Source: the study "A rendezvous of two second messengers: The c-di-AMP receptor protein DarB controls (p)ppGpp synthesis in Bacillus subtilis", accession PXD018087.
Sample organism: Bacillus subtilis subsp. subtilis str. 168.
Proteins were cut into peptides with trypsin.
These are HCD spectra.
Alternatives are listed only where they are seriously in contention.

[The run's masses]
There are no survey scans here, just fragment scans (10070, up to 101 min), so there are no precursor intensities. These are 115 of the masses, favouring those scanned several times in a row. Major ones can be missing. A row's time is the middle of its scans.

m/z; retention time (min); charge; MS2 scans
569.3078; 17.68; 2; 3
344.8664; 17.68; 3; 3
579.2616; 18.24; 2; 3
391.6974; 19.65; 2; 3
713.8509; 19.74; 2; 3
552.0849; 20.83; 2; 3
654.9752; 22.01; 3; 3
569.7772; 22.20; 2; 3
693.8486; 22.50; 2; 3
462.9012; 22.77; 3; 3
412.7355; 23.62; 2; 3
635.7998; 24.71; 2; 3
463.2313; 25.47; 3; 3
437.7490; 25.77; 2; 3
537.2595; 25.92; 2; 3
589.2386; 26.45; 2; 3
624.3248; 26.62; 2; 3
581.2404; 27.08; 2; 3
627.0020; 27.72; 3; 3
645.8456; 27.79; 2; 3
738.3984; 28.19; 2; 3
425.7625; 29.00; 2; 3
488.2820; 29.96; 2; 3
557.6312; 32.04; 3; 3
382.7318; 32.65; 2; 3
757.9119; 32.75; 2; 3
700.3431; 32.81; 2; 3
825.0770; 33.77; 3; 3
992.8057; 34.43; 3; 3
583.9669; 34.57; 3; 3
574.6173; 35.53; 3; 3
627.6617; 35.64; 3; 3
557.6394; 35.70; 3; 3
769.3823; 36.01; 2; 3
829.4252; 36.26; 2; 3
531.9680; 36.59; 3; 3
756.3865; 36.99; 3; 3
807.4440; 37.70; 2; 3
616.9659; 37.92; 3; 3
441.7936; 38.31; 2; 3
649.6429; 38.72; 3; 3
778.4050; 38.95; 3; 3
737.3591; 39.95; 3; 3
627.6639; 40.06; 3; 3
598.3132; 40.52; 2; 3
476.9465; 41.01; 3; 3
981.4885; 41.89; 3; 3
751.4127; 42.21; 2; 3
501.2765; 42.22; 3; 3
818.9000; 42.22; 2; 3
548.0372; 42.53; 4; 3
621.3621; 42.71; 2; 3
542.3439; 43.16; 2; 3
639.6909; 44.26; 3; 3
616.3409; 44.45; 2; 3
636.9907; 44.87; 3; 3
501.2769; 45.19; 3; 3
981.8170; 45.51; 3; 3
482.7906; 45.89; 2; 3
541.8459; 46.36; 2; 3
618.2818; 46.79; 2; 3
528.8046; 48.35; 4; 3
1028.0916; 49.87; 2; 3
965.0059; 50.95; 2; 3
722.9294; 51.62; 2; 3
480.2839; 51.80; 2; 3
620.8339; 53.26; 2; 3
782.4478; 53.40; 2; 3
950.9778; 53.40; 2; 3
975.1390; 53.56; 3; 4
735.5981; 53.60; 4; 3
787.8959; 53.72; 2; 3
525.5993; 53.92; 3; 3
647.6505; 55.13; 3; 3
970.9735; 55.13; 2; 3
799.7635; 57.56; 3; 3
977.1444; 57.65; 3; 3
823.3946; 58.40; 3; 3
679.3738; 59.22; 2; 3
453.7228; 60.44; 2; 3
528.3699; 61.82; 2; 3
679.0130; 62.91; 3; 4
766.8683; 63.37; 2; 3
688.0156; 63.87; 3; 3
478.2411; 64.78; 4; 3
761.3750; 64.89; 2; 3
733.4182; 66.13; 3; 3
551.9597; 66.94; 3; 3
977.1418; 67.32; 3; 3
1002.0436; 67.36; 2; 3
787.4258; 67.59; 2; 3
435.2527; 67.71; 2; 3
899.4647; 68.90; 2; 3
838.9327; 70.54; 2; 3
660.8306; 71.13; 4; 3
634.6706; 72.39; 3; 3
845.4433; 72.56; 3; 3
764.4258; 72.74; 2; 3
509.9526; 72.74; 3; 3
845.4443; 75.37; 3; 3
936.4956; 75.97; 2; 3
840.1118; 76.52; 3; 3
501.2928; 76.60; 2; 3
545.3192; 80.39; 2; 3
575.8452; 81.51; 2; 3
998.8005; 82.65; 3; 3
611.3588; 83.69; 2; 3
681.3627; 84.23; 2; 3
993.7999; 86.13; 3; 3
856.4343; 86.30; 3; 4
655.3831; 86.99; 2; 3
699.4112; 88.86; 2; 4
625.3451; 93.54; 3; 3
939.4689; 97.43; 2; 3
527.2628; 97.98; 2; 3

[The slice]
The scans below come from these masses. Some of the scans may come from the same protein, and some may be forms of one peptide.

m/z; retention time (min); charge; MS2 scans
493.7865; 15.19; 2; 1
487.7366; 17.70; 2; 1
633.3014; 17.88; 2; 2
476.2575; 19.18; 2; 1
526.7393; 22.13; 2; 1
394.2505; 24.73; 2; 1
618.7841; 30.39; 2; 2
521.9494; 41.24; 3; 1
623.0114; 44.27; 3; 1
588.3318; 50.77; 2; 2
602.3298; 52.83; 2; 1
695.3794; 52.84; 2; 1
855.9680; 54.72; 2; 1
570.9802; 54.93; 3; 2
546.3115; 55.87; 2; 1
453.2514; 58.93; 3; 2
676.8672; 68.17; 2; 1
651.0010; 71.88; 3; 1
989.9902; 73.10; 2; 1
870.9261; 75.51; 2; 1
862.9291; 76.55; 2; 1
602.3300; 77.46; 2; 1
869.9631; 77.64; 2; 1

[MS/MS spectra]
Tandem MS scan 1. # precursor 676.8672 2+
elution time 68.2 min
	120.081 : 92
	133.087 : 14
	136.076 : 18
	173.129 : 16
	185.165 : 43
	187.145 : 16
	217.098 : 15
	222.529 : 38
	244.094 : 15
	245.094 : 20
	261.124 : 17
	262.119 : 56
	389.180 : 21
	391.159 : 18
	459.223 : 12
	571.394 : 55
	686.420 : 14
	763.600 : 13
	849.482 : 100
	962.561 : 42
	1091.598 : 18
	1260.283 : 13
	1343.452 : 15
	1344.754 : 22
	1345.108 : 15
Peak identities: 120.081 -> imm. F, 136.076 -> imm. Y, 244.094 -> internal NE, 245.094 -> b2-NH3, 262.119 -> b2, 391.159 -> b3, 571.394 -> y5, 686.420 -> y6, 849.482 -> y7, 962.561 -> y8, 1091.598 -> y9
Proposed peptide: FNEIYDLLAVR
Conf.: 0.99
Alternative assignments: none

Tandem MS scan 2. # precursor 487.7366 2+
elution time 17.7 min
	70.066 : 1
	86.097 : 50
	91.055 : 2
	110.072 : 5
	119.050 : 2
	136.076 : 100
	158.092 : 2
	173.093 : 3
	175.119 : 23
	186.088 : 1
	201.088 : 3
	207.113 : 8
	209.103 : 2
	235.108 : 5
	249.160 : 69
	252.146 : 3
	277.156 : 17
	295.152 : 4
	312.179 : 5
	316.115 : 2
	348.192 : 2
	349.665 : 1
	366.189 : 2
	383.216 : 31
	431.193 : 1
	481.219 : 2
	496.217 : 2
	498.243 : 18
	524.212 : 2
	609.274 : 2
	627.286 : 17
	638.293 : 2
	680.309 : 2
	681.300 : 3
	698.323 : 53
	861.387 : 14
Peak identities: 86.097 -> imm. L/I, 110.072 -> imm. H, 136.076 -> imm. Y, 158.092 -> y1-NH3, 173.093 -> internal AE-CO, 175.119 -> y1, 201.088 -> internal AE, 207.113 -> internal YA-CO, 209.103 -> internal AH, 235.108 -> internal YA, 249.160 -> a2, 277.156 -> b2, 295.152 -> y2-NH3, 312.179 -> y2, 316.115 -> internal AED, 348.192 -> b3, 349.665 -> y6^2+, 366.189 -> y3-NH3, 383.216 -> y3, 431.193 -> y7^2+, 481.219 -> y4-NH3, 498.243 -> y4, 609.274 -> y5-H2O, 627.286 -> y5, 680.309 -> y6-H2O, 681.300 -> y6-NH3, 698.323 -> y6, 861.387 -> y7
Proposed peptide: LYAEDAHR
Conf.: 0.99
Alternative assignments: none

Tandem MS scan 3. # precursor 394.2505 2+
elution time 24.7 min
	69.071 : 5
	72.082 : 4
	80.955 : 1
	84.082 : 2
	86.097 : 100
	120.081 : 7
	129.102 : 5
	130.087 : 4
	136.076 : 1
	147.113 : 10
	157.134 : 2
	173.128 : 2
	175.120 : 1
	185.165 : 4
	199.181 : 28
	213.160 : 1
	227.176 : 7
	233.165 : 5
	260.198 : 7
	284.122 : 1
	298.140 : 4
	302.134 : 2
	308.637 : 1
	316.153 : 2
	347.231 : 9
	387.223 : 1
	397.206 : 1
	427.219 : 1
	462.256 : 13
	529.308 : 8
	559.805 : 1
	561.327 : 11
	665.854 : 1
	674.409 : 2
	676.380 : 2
Peak identities: 72.082 -> imm. V, 84.082 -> imm. K-NH3, 86.097 -> imm. L/I, 129.102 -> y1-H2O, 130.087 -> y1-NH3, 147.113 -> y1, 185.165 -> internal LV-CO, 199.181 -> a2, 213.160 -> internal LV, 227.176 -> b2, 260.198 -> y2, 298.140 -> internal N[Deamidated]SI-H2O, 302.134 -> internal VN[Deamidated]S, 316.153 -> internal N[Deamidated]SI, 347.231 -> y3, 462.256 -> y4, 561.327 -> y5, 674.409 -> y6
Proposed peptide: ILVN[Deamidated]SIK
Conf.: 0.99
Alternative assignments: none

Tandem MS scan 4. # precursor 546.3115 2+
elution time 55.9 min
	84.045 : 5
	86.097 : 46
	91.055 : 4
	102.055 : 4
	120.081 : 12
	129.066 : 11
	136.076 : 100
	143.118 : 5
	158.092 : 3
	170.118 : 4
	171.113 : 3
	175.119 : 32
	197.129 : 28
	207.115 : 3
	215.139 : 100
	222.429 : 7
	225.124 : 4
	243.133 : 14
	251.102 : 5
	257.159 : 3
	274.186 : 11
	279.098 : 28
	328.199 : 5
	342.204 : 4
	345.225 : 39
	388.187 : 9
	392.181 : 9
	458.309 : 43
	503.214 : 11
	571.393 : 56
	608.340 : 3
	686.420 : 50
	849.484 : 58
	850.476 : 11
Relative to scan 1, the neutral mass is about 261.11 Da lighter. Shared peaks include scan 1's y5, y6 and y7.
Peak identities: 84.045 -> imm. E-H2O, 86.097 -> imm. L/I, 102.055 -> a1, 136.076 -> imm. Y, 143.118 -> internal AV-CO, 158.092 -> y1-NH3, 171.113 -> internal AV, 175.119 -> y1, 215.139 -> a2, 225.124 -> b2-H2O, 243.133 -> b2, 251.102 -> internal YD-CO, 257.159 -> y2-NH3, 274.186 -> y2, 279.098 -> internal YD, 328.199 -> y3-NH3, 342.204 -> internal DLL, 345.225 -> y3, 388.187 -> b3-H2O, 392.181 -> internal IYD, 458.309 -> y4, 503.214 -> b4-H2O, 571.393 -> y5, 686.420 -> y6, 849.484 -> y7
Proposed peptide: EIYDLLAVR
Conf.: 0.99
Alternative assignments: none

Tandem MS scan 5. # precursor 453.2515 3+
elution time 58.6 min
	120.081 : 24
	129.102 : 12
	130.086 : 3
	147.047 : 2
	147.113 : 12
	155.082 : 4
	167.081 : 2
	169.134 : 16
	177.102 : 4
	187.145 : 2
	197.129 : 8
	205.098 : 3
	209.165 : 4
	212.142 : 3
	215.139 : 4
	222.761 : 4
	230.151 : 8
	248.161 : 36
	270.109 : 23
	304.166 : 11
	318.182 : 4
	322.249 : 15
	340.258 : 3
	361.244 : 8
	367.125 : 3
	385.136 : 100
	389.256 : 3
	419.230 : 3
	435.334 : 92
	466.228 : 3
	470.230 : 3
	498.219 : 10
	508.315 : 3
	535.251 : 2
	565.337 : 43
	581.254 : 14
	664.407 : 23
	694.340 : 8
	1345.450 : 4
Peak identities: 120.081 -> imm. F, 129.102 -> y1-H2O, 130.086 -> y1-NH3, 147.113 -> y1, 169.134 -> a2, 197.129 -> b2, 230.151 -> y2-H2O, 248.161 -> y2, 270.109 -> internal PGD, 304.166 -> internal VGF, 318.182 -> internal GFI, 361.244 -> y3, 385.136 -> internal PGDD, 419.230 -> internal GFIT, 466.228 -> b5, 498.219 -> internal PGDDI, 508.315 -> y4, 565.337 -> y5, 581.254 -> b6, 664.407 -> y6, 694.340 -> b7
Proposed peptide: PVPGDDIVGFITK
Conf.: 0.99
Alternative assignments: none

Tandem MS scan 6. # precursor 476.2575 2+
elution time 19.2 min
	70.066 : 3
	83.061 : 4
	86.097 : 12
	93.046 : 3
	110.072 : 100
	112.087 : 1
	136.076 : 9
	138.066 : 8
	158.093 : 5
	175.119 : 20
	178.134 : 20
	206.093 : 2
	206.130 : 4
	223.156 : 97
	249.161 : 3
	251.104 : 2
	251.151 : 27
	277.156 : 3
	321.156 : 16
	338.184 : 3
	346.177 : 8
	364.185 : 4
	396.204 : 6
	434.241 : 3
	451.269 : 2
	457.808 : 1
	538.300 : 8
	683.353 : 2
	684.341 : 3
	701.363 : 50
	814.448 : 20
Peak identities: 86.097 -> imm. L/I, 110.072 -> imm. H, 112.087 -> imm. R-NH3, 136.076 -> imm. Y, 158.093 -> y1-NH3, 175.119 -> y1, 223.156 -> a2, 249.161 -> internal IY-CO, 251.104 -> internal YS, 251.151 -> b2, 277.156 -> internal IY, 321.156 -> y2-NH3, 338.184 -> y2, 346.177 -> internal IYS-H2O, 364.185 -> internal IYS, 396.204 -> b3-H2O, 434.241 -> y3-NH3, 451.269 -> y3, 538.300 -> y4, 683.353 -> y5-H2O, 684.341 -> y5-NH3, 701.363 -> y5, 814.448 -> y6
Proposed peptide: HIYSIYR
Conf.: 0.99
Alternative assignments: none

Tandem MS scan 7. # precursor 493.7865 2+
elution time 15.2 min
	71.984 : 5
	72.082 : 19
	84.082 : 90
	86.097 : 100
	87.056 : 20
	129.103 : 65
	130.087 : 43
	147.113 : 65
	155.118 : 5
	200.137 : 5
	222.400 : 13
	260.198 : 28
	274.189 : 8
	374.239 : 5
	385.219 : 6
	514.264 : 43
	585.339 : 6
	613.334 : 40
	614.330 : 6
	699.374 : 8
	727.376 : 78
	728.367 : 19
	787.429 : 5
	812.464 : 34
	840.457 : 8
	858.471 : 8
Peak identities: 72.082 -> imm. V, 84.082 -> imm. K-NH3, 86.097 -> imm. L/I, 87.056 -> imm. N, 129.103 -> y1-H2O, 130.087 -> y1-NH3, 147.113 -> y1, 260.198 -> y2, 374.239 -> y3, 385.219 -> b3, 514.264 -> b4, 585.339 -> a5, 613.334 -> b5, 727.376 -> b6, 812.464 -> a7, 840.457 -> b7
Proposed peptide: RVEEVNIK
Conf.: 0.98
Alternative assignments: none

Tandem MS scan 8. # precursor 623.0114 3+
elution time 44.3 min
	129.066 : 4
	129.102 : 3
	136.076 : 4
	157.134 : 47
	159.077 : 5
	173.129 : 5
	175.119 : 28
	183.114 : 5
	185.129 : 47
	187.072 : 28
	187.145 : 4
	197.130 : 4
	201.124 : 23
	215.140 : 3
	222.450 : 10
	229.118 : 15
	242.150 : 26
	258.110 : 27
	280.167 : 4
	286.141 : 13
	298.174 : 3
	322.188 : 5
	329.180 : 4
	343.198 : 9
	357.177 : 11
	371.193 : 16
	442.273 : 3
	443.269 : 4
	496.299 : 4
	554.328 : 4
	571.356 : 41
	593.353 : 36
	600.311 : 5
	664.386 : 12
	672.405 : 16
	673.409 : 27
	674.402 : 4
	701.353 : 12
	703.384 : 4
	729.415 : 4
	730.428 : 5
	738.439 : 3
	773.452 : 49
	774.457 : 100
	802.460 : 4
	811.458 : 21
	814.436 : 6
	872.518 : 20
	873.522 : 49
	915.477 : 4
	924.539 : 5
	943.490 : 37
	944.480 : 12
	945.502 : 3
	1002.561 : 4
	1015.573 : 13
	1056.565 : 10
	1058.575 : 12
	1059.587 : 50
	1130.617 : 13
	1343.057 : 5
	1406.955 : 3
Peak identities: 175.119 -> y1, 496.299 -> y4, 593.353 -> y5, 600.311 -> b5, 664.386 -> y6, 701.353 -> b6, 811.458 -> y7, 814.436 -> b7, 924.539 -> y8, 943.490 -> b8, 1056.565 -> b9
Proposed peptide: RISNETLEIFAPLAHR
Conf.: 0.99
Alternative assignments: none

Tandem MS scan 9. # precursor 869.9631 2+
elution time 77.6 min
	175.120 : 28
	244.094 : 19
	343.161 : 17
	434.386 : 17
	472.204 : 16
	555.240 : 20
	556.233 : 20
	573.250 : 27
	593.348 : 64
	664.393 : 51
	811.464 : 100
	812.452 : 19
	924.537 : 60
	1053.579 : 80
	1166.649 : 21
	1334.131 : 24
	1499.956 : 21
Relative to scan 8, this peptide measures about 128.10 Da lighter. Shared peaks include scan 8's y1, y5, y6, y7 and y8. Moved by the same mass: that scan's b5 to 472.204 (b4 here), b6 to 573.250 (b5 here).
Peak identities: 175.120 -> y1, 244.094 -> internal NE, 343.161 -> b3, 472.204 -> b4, 555.240 -> b5-H2O, 556.233 -> b5-NH3, 573.250 -> b5, 593.348 -> y5, 664.393 -> y6, 811.464 -> y7, 924.537 -> y8, 1053.579 -> y9, 1166.649 -> y10
Proposed peptide: [Formyl]-ISNETLEIFAPLAHR
Conf.: 0.80
Alternative assignments: IS[Formyl]NETLEIFAPLAHR, probability 0.10

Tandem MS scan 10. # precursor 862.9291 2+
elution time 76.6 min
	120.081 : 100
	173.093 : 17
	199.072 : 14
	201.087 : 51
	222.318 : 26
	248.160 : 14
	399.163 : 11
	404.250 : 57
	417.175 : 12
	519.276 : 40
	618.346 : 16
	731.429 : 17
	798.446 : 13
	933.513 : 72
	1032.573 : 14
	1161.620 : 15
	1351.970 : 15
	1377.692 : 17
Peak identities: 120.081 -> imm. F, 173.093 -> a2, 201.087 -> b2, 248.160 -> y2, 404.250 -> y4, 417.175 -> b4-H2O, 519.276 -> y5, 618.346 -> y6, 731.429 -> y7, 933.513 -> y9, 1032.573 -> y10, 1161.620 -> y11, 1377.692 -> y13
Proposed peptide: EAFSEEVAMLVDGVTK
Conf.: 0.99
Alternative assignments: none

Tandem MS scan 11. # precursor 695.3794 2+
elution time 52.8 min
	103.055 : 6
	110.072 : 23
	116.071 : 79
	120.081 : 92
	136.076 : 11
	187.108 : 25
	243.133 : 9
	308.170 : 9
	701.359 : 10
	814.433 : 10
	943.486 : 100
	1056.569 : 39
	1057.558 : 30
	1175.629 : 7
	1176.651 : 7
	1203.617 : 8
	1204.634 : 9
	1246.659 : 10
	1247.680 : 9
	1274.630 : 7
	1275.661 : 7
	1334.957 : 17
Against scan 8, this peptide measures about 477.27 Da lighter. The peaks in common include that scan's b6, b7, b8 and b9.
Peak identities: 116.071 -> y1, 120.081 -> imm. F, 187.108 -> y2, 243.133 -> internal LE, 701.359 -> b6, 814.433 -> b7, 943.486 -> b8, 1056.569 -> b9
Proposed peptide: RISNETLEIFAP
Conf.: 0.90
Alternative assignments: none

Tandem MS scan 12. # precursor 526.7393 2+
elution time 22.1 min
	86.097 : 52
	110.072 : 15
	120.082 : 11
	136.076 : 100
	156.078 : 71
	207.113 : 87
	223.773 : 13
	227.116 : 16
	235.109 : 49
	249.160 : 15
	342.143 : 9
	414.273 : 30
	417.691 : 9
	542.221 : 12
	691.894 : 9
Peak identities: 86.097 -> imm. L/I, 110.072 -> imm. H, 136.076 -> imm. Y, 156.078 -> y1, 207.113 -> a2, 227.116 -> y2, 235.109 -> b2, 342.143 -> y3, 542.221 -> y5
Proposed peptide: AYLYAEDAH
Conf.: 0.99
Alternative assignments: none

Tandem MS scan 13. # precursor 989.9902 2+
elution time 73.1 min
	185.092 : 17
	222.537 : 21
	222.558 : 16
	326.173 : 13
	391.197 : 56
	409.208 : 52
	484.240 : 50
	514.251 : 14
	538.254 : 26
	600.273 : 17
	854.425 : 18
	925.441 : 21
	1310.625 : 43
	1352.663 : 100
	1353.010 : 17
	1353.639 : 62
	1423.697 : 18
Peak identities: 326.173 -> internal PID, 514.251 -> b5, 600.273 -> y4, 854.425 -> y15^2+, 925.441 -> y7, 1352.663 -> y12
Proposed peptide: GDVIELPSGSVPIDFS[Formyl]YR
Conf.: 0.35
Alternative assignments: none

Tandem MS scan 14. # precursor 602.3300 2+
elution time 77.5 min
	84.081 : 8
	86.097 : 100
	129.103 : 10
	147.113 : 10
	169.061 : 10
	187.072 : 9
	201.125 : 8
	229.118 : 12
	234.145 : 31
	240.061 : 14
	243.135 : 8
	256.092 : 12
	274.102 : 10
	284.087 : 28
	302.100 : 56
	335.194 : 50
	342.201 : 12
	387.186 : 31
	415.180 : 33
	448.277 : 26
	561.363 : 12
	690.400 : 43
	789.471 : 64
Peak identities: 84.081 -> imm. K-NH3, 86.097 -> imm. L/I, 129.103 -> y1-H2O, 147.113 -> y1, 169.061 -> b2-H2O, 187.072 -> b2, 201.125 -> internal DI-CO, 229.118 -> internal DI, 234.145 -> y2, 243.135 -> internal EI, 274.102 -> a3, 284.087 -> b3-H2O, 302.100 -> b3, 335.194 -> y3, 342.201 -> internal IVE, 387.186 -> a4, 415.180 -> b4, 448.277 -> y4, 561.363 -> y5, 690.400 -> y6, 789.471 -> y7
Proposed peptide: [Formyl]-TGDIVEILTSK
Conf.: 0.75
Alternative assignments: T[Formyl]GDIVEILTSK, probability 0.10

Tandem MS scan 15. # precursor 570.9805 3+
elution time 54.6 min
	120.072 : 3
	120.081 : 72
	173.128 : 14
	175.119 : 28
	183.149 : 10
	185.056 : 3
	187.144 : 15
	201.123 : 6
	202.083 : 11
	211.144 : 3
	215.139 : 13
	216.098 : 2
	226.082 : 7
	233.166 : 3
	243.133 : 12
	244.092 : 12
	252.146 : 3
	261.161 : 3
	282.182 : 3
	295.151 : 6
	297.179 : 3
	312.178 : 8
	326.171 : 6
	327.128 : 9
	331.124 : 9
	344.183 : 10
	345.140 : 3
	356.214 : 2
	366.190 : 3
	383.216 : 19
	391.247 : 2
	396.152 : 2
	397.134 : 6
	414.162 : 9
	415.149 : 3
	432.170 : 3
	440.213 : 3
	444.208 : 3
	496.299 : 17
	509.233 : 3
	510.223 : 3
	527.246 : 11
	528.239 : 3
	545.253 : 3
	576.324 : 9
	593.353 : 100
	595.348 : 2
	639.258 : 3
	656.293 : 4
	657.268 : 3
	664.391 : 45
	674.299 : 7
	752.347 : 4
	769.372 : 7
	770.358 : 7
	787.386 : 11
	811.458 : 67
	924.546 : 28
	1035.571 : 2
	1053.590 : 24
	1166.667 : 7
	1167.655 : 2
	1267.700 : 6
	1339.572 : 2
Against scan 8, the neutral mass is about 156.09 Da lighter. Shared peaks include scan 8's y1, y4, y5, y6, y7 and y8. Moved by the same mass: scan 8's b5 to 444.208 (b4 here), b6 to 545.253 (b5 here), b8 to 787.386 (b7 here).
Peak identities: 120.081 -> imm. F, 173.128 -> a2, 175.119 -> y1, 183.149 -> internal PL-CO, 187.144 -> internal TL-CO, 201.123 -> b2, 202.083 -> internal SN, 211.144 -> internal PL, 215.139 -> internal TL, 216.098 -> internal NE-CO, 226.082 -> internal NE-H2O, 233.166 -> internal IF-CO, 243.133 -> internal LE, 244.092 -> internal NE, 261.161 -> internal IF, 282.182 -> internal APL, 295.151 -> y2-NH3, 297.179 -> y5^2+, 312.178 -> y2, 326.171 -> internal ETL-H2O, 327.128 -> internal NET-H2O, 331.124 -> internal SNE, 344.183 -> internal ETL, 345.140 -> internal NET, 366.190 -> y3-NH3, 383.216 -> y3, 432.170 -> internal SNET, 444.208 -> b4, 496.299 -> y4, 527.246 -> b5-H2O, 545.253 -> b5, 576.324 -> y5-NH3, 593.353 -> y5, 664.391 -> y6, 769.372 -> b7-H2O, 770.358 -> b7-NH3, 787.386 -> b7, 811.458 -> y7, 924.546 -> y8, 1035.571 -> y9-H2O, 1053.590 -> y9, 1166.667 -> y10
Proposed peptide: ISNETLEIFAPLAHR
Conf.: 0.99
Alternative assignments: none

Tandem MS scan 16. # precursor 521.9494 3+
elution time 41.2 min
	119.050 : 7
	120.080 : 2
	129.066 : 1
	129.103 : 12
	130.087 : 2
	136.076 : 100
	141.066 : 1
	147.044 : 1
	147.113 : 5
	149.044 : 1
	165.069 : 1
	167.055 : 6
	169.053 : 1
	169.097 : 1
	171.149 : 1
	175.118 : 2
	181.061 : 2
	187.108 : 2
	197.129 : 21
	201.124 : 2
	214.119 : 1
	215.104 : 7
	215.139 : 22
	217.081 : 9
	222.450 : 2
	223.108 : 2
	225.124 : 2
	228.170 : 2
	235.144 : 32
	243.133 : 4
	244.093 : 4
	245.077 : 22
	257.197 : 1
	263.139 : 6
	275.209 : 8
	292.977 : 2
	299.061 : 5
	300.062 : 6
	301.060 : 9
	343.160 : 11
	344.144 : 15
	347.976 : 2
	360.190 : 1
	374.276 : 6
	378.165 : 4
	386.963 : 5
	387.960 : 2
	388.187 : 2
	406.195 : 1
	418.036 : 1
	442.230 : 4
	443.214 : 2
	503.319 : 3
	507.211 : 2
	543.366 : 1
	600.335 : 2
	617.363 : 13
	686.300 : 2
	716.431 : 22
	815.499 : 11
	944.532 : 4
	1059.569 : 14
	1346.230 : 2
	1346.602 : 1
Peak identities: 129.103 -> y1-H2O, 130.087 -> y1-NH3, 136.076 -> imm. Y, 147.113 -> y1, 187.108 -> internal VD-CO, 214.119 -> internal VN, 215.104 -> internal VD, 215.139 -> a2, 217.081 -> internal DE-CO, 225.124 -> b2-H2O, 228.170 -> internal VK, 235.144 -> internal YV-CO, 243.133 -> b2, 244.093 -> internal NE, 245.077 -> internal DE, 257.197 -> y2-H2O, 263.139 -> internal YV, 275.209 -> y2, 343.160 -> internal VNE, 344.144 -> internal VDE, 374.276 -> y3, 378.165 -> internal YVD, 388.187 -> b3-H2O, 406.195 -> b3, 442.230 -> internal EVVN, 443.214 -> internal VDEV, 503.319 -> y4, 507.211 -> internal YVDE, 600.335 -> y5-NH3, 617.363 -> y5, 716.431 -> y6, 815.499 -> y7, 944.532 -> y8, 1059.569 -> y9
Proposed peptide: ELYVDEVVNEVKK
Conf.: 0.99
Alternative assignments: none

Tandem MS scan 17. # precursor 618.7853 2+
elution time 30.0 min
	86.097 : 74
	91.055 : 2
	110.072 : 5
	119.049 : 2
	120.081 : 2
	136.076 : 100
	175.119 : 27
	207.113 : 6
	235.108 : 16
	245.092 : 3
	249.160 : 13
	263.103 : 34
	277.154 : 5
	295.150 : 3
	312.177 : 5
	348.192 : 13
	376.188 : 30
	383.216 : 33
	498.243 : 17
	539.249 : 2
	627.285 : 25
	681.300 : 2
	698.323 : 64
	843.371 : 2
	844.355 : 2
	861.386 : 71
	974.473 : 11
Relative to scan 2, the neutral mass is about 262.10 Da heavier. Shared peaks include scan 2's y1, y2, y3, y4, y5, y6 and y7. Moved by the same mass: that scan's b2 to 539.249 (b4 here).
Peak identities: 86.097 -> imm. L/I, 110.072 -> imm. H, 136.076 -> imm. Y, 175.119 -> y1, 235.108 -> a2, 245.092 -> b2-H2O, 249.160 -> internal YL-CO, 263.103 -> b2, 277.154 -> internal YL, 295.150 -> y2-NH3, 312.177 -> y2, 348.192 -> a3, 376.188 -> b3, 383.216 -> y3, 498.243 -> y4, 539.249 -> b4, 627.285 -> y5, 681.300 -> y6-NH3, 698.323 -> y6, 843.371 -> y7-H2O, 844.355 -> y7-NH3, 861.386 -> y7, 974.473 -> y8
Proposed peptide: [Formyl]-AYLYAEDAHR
Conf.: 0.90
Alternative assignments: none

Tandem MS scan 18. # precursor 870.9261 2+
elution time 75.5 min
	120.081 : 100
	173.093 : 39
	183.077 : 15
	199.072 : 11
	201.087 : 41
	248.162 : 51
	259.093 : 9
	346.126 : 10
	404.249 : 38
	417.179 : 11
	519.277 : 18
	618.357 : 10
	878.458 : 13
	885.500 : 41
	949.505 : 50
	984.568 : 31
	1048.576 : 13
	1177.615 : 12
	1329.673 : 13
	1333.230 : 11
Relative to scan 10, the neutral mass is about 15.99 Da heavier. Recurring here: that scan's b2, y2, y4, y5 and y6. Moved by the same mass: that scan's y9 to 949.505, y10 to 1048.576, y11 to 1177.615.
Peak identities: 120.081 -> imm. F, 173.093 -> a2, 183.077 -> b2-H2O, 201.087 -> b2, 248.162 -> y2, 259.093 -> internal EE, 346.126 -> internal SEE, 404.249 -> y4, 417.179 -> b4-H2O, 519.277 -> y5, 618.357 -> y6, 878.458 -> y8, 885.500 -> y9-CH4SO, 949.505 -> y9, 984.568 -> y10-CH4SO, 1048.576 -> y10, 1177.615 -> y11
Proposed peptide: EAFSEEVAM[Oxidation]LVDGVTK
Conf.: 0.99
Alternative assignments: none

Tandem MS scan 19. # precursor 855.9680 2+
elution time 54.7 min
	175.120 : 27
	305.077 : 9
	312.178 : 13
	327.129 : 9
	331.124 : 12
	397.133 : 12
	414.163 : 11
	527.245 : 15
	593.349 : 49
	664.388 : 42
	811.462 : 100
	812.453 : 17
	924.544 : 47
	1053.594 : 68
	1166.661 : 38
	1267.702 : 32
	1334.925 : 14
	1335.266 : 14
The same neutral mass as scan 15, at another charge and at about the same time. Recurring here: that scan's y1, y2, y5, y6, y7, y8, y9 and y10.
Peak identities: 175.120 -> y1, 312.178 -> y2, 331.124 -> internal SNE, 527.245 -> b5-H2O, 593.349 -> y5, 664.388 -> y6, 811.462 -> y7, 924.544 -> y8, 1053.594 -> y9, 1166.661 -> y10, 1267.702 -> y11
Proposed peptide: ISNETLEIFAPLAHR
Conf.: 0.99
Alternative assignments: none

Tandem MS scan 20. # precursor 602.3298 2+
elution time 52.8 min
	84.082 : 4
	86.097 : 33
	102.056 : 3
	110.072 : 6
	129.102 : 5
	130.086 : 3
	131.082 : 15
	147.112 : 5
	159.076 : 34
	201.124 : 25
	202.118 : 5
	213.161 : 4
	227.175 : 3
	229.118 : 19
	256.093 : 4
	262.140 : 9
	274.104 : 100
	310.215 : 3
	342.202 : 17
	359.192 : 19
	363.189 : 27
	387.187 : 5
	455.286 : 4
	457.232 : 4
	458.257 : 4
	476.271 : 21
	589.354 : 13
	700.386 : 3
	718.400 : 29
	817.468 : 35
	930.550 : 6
Peak identities: 84.082 -> imm. K-NH3, 86.097 -> imm. L/I, 102.056 -> imm. E, 129.102 -> y1-H2O, 130.086 -> y1-NH3, 131.082 -> a2, 147.112 -> y1, 159.076 -> b2, 201.124 -> internal DI-CO, 213.161 -> internal IV, 227.175 -> internal IL, 229.118 -> internal DI, 256.093 -> b3-H2O, 262.140 -> y2, 274.104 -> b3, 342.202 -> internal IVE, 359.192 -> a4, 363.189 -> y3, 387.187 -> b4, 455.286 -> internal IVEI, 457.232 -> internal DIVE, 458.257 -> y4-H2O, 476.271 -> y4, 589.354 -> y5, 700.386 -> y6-H2O, 718.400 -> y6, 817.468 -> y7, 930.550 -> y8
Proposed peptide: TGDIVEILTS[Formyl]K
Conf.: 0.85
Alternative assignments: none

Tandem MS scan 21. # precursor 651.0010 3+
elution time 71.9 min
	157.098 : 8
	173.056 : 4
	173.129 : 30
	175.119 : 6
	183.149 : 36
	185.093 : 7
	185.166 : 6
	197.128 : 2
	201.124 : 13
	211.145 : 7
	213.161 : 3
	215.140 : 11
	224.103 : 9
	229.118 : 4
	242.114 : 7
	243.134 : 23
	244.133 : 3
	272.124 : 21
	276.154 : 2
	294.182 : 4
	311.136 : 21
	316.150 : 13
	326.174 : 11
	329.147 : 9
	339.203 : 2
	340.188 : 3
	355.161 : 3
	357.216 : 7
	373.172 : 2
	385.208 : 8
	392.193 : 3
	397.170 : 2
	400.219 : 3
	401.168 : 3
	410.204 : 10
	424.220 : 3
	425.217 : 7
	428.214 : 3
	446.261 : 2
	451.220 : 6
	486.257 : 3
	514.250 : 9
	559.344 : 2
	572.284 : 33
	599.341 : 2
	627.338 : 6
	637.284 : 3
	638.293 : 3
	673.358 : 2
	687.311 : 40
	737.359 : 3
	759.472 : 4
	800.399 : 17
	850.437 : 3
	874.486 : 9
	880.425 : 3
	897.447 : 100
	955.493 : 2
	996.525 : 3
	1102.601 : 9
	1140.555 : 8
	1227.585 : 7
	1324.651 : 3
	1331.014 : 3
Peak identities: 157.098 -> internal PS-CO, 173.056 -> b2, 175.119 -> y1, 183.149 -> internal LP-CO, 185.093 -> internal PS, 185.166 -> internal VI-CO, 197.128 -> internal VP, 211.145 -> internal LP, 213.161 -> internal VI, 215.140 -> internal IE-CO, 224.103 -> internal PSG-H2O, 229.118 -> internal ID, 242.114 -> internal PSG, 243.134 -> internal IE, 244.133 -> a3, 272.124 -> b3, 326.174 -> internal PID, 329.147 -> internal PSGS, 340.188 -> internal ELP, 357.216 -> a4, 385.208 -> b4, 392.193 -> y6-NH3^2+, 425.217 -> y3, 428.214 -> internal PSGSV, 486.257 -> a5, 514.250 -> b5, 572.284 -> y4, 599.341 -> a6, 627.338 -> b6, 687.311 -> y5, 800.399 -> y6, 850.437 -> b9-H2O, 880.425 -> y7-NH3, 897.447 -> y7, 996.525 -> y8, 1140.555 -> y10, 1227.585 -> y11, 1324.651 -> y12
Proposed peptide: GDVIELPSGSVPIDFSYR
Conf.: 0.99
Alternative assignments: none
Likely interfering peptide: SLDLDSIIAEVK, 2+, precursor 651.86. Ions: 201.124 -> b2, 316.150 -> b3, 446.261 -> y4, 559.344 -> y5, 874.486 -> y8, 1102.601 -> y10

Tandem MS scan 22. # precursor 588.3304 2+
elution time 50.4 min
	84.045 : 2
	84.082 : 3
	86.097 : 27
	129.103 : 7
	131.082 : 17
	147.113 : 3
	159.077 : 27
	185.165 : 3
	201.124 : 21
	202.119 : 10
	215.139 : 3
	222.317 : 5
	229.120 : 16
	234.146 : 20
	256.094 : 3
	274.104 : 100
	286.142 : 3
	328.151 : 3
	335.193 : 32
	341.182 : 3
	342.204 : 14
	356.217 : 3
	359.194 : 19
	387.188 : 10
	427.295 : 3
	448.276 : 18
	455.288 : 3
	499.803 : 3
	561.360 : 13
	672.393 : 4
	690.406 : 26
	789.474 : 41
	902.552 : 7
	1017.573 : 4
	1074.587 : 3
Compared with scan 20, this peptide measures about 28.00 Da lighter. The peaks in common include scan 20's b2, b3, b4 and y1. Moved by the same mass: scan 20's y2 to 234.146, y3 to 335.193, y4 to 448.276, y5 to 561.360, y6 to 690.406.
Peak identities: 84.045 -> imm. E-H2O, 84.082 -> imm. K-NH3, 86.097 -> imm. L/I, 129.103 -> y1-H2O, 131.082 -> a2, 147.113 -> y1, 159.077 -> b2, 201.124 -> internal DI-CO, 215.139 -> internal LT, 229.120 -> internal DI, 234.146 -> y2, 256.094 -> b3-H2O, 274.104 -> b3, 286.142 -> internal GDI, 335.193 -> y3, 342.204 -> internal IVE, 356.217 -> internal EIL, 359.194 -> a4, 387.188 -> b4, 448.276 -> y4, 455.288 -> internal IVEI, 561.360 -> y5, 672.393 -> y6-H2O, 690.406 -> y6, 789.474 -> y7, 902.552 -> y8, 1017.573 -> y9
Proposed peptide: TGDIVEILTSK
Conf.: 0.99
Alternative assignments: none

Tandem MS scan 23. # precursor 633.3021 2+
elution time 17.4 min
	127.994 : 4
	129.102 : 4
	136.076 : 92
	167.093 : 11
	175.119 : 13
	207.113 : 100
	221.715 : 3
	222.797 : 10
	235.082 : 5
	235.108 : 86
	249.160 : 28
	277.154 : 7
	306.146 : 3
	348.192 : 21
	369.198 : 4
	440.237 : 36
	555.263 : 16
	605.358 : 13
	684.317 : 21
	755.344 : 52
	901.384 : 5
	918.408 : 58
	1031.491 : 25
Against scan 12, this peptide measures about 213.13 Da heavier. Recurring here: scan 12's b2. Moved by the same mass: scan 12's y1 to 369.198 (y2 here), y2 to 440.237 (y3 here), y3 to 555.263 (y4 here), y5 to 755.344 (y6 here).
Peak identities: 136.076 -> imm. Y, 175.119 -> y1, 207.113 -> a2, 235.108 -> b2, 249.160 -> internal YL-CO, 277.154 -> internal YL, 348.192 -> b3, 369.198 -> y2, 440.237 -> y3, 555.263 -> y4, 755.344 -> y6, 901.384 -> y7-NH3, 918.408 -> y7, 1031.491 -> y8
Proposed peptide: AYLYAEDAH[Carbamidomethyl]R
Conf.: 0.90
Alternative assignments: none

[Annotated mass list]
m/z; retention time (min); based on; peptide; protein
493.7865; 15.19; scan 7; RVEEVNIK; relA
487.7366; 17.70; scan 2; LYAEDAHR; relA
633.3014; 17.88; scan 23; AYLYAEDAH[Carbamidomethyl]R; relA
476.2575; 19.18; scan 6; HIYSIYR; relA
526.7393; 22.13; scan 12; AYLYAEDAH; relA
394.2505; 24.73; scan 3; ILVN[Deamidated]SIK; relA
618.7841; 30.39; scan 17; [Formyl]-AYLYAEDAHR; relA
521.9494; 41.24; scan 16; ELYVDEVVNEVKK; relA
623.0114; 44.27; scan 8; RISNETLEIFAPLAHR; relA
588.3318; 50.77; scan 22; TGDIVEILTSK; relA
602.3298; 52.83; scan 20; TGDIVEILTS[Formyl]K; relA
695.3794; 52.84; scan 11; RISNETLEIFAP; relA
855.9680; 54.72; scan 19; ISNETLEIFAPLAHR; relA
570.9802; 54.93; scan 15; ISNETLEIFAPLAHR; relA
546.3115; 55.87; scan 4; EIYDLLAVR; relA
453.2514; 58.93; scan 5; PVPGDDIVGFITK; relA
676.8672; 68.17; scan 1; FNEIYDLLAVR; relA
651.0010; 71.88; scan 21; GDVIELPSGSVPIDFSYR; relA
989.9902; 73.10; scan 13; GDVIELPSGSVPIDFS[Formyl]YR (only a guess); relA, if the peptide is right
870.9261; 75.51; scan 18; EAFSEEVAM[Oxidation]LVDGVTK; relA
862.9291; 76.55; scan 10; EAFSEEVAMLVDGVTK; relA
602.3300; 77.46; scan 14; [Formyl]-TGDIVEILTSK (site uncertain); relA
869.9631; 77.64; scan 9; [Formyl]-ISNETLEIFAPLAHR (site uncertain); relA

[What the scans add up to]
- Scans 1, 2, 3, 4, 5, 6, 7, 8, 9, 10, 11, 12, 14, 15, 16, 17, 18, 19, 20, 21, 22 and 23: 16 peptides of GTP pyrophosphokinase (relA, O54408). These scans cover residues 31-40, 92-107, 162-177, 215-235, 244-250, 259-276, 401-418, 445-455 and 605-617 of its 734 residues. Scan 13 may belong here too.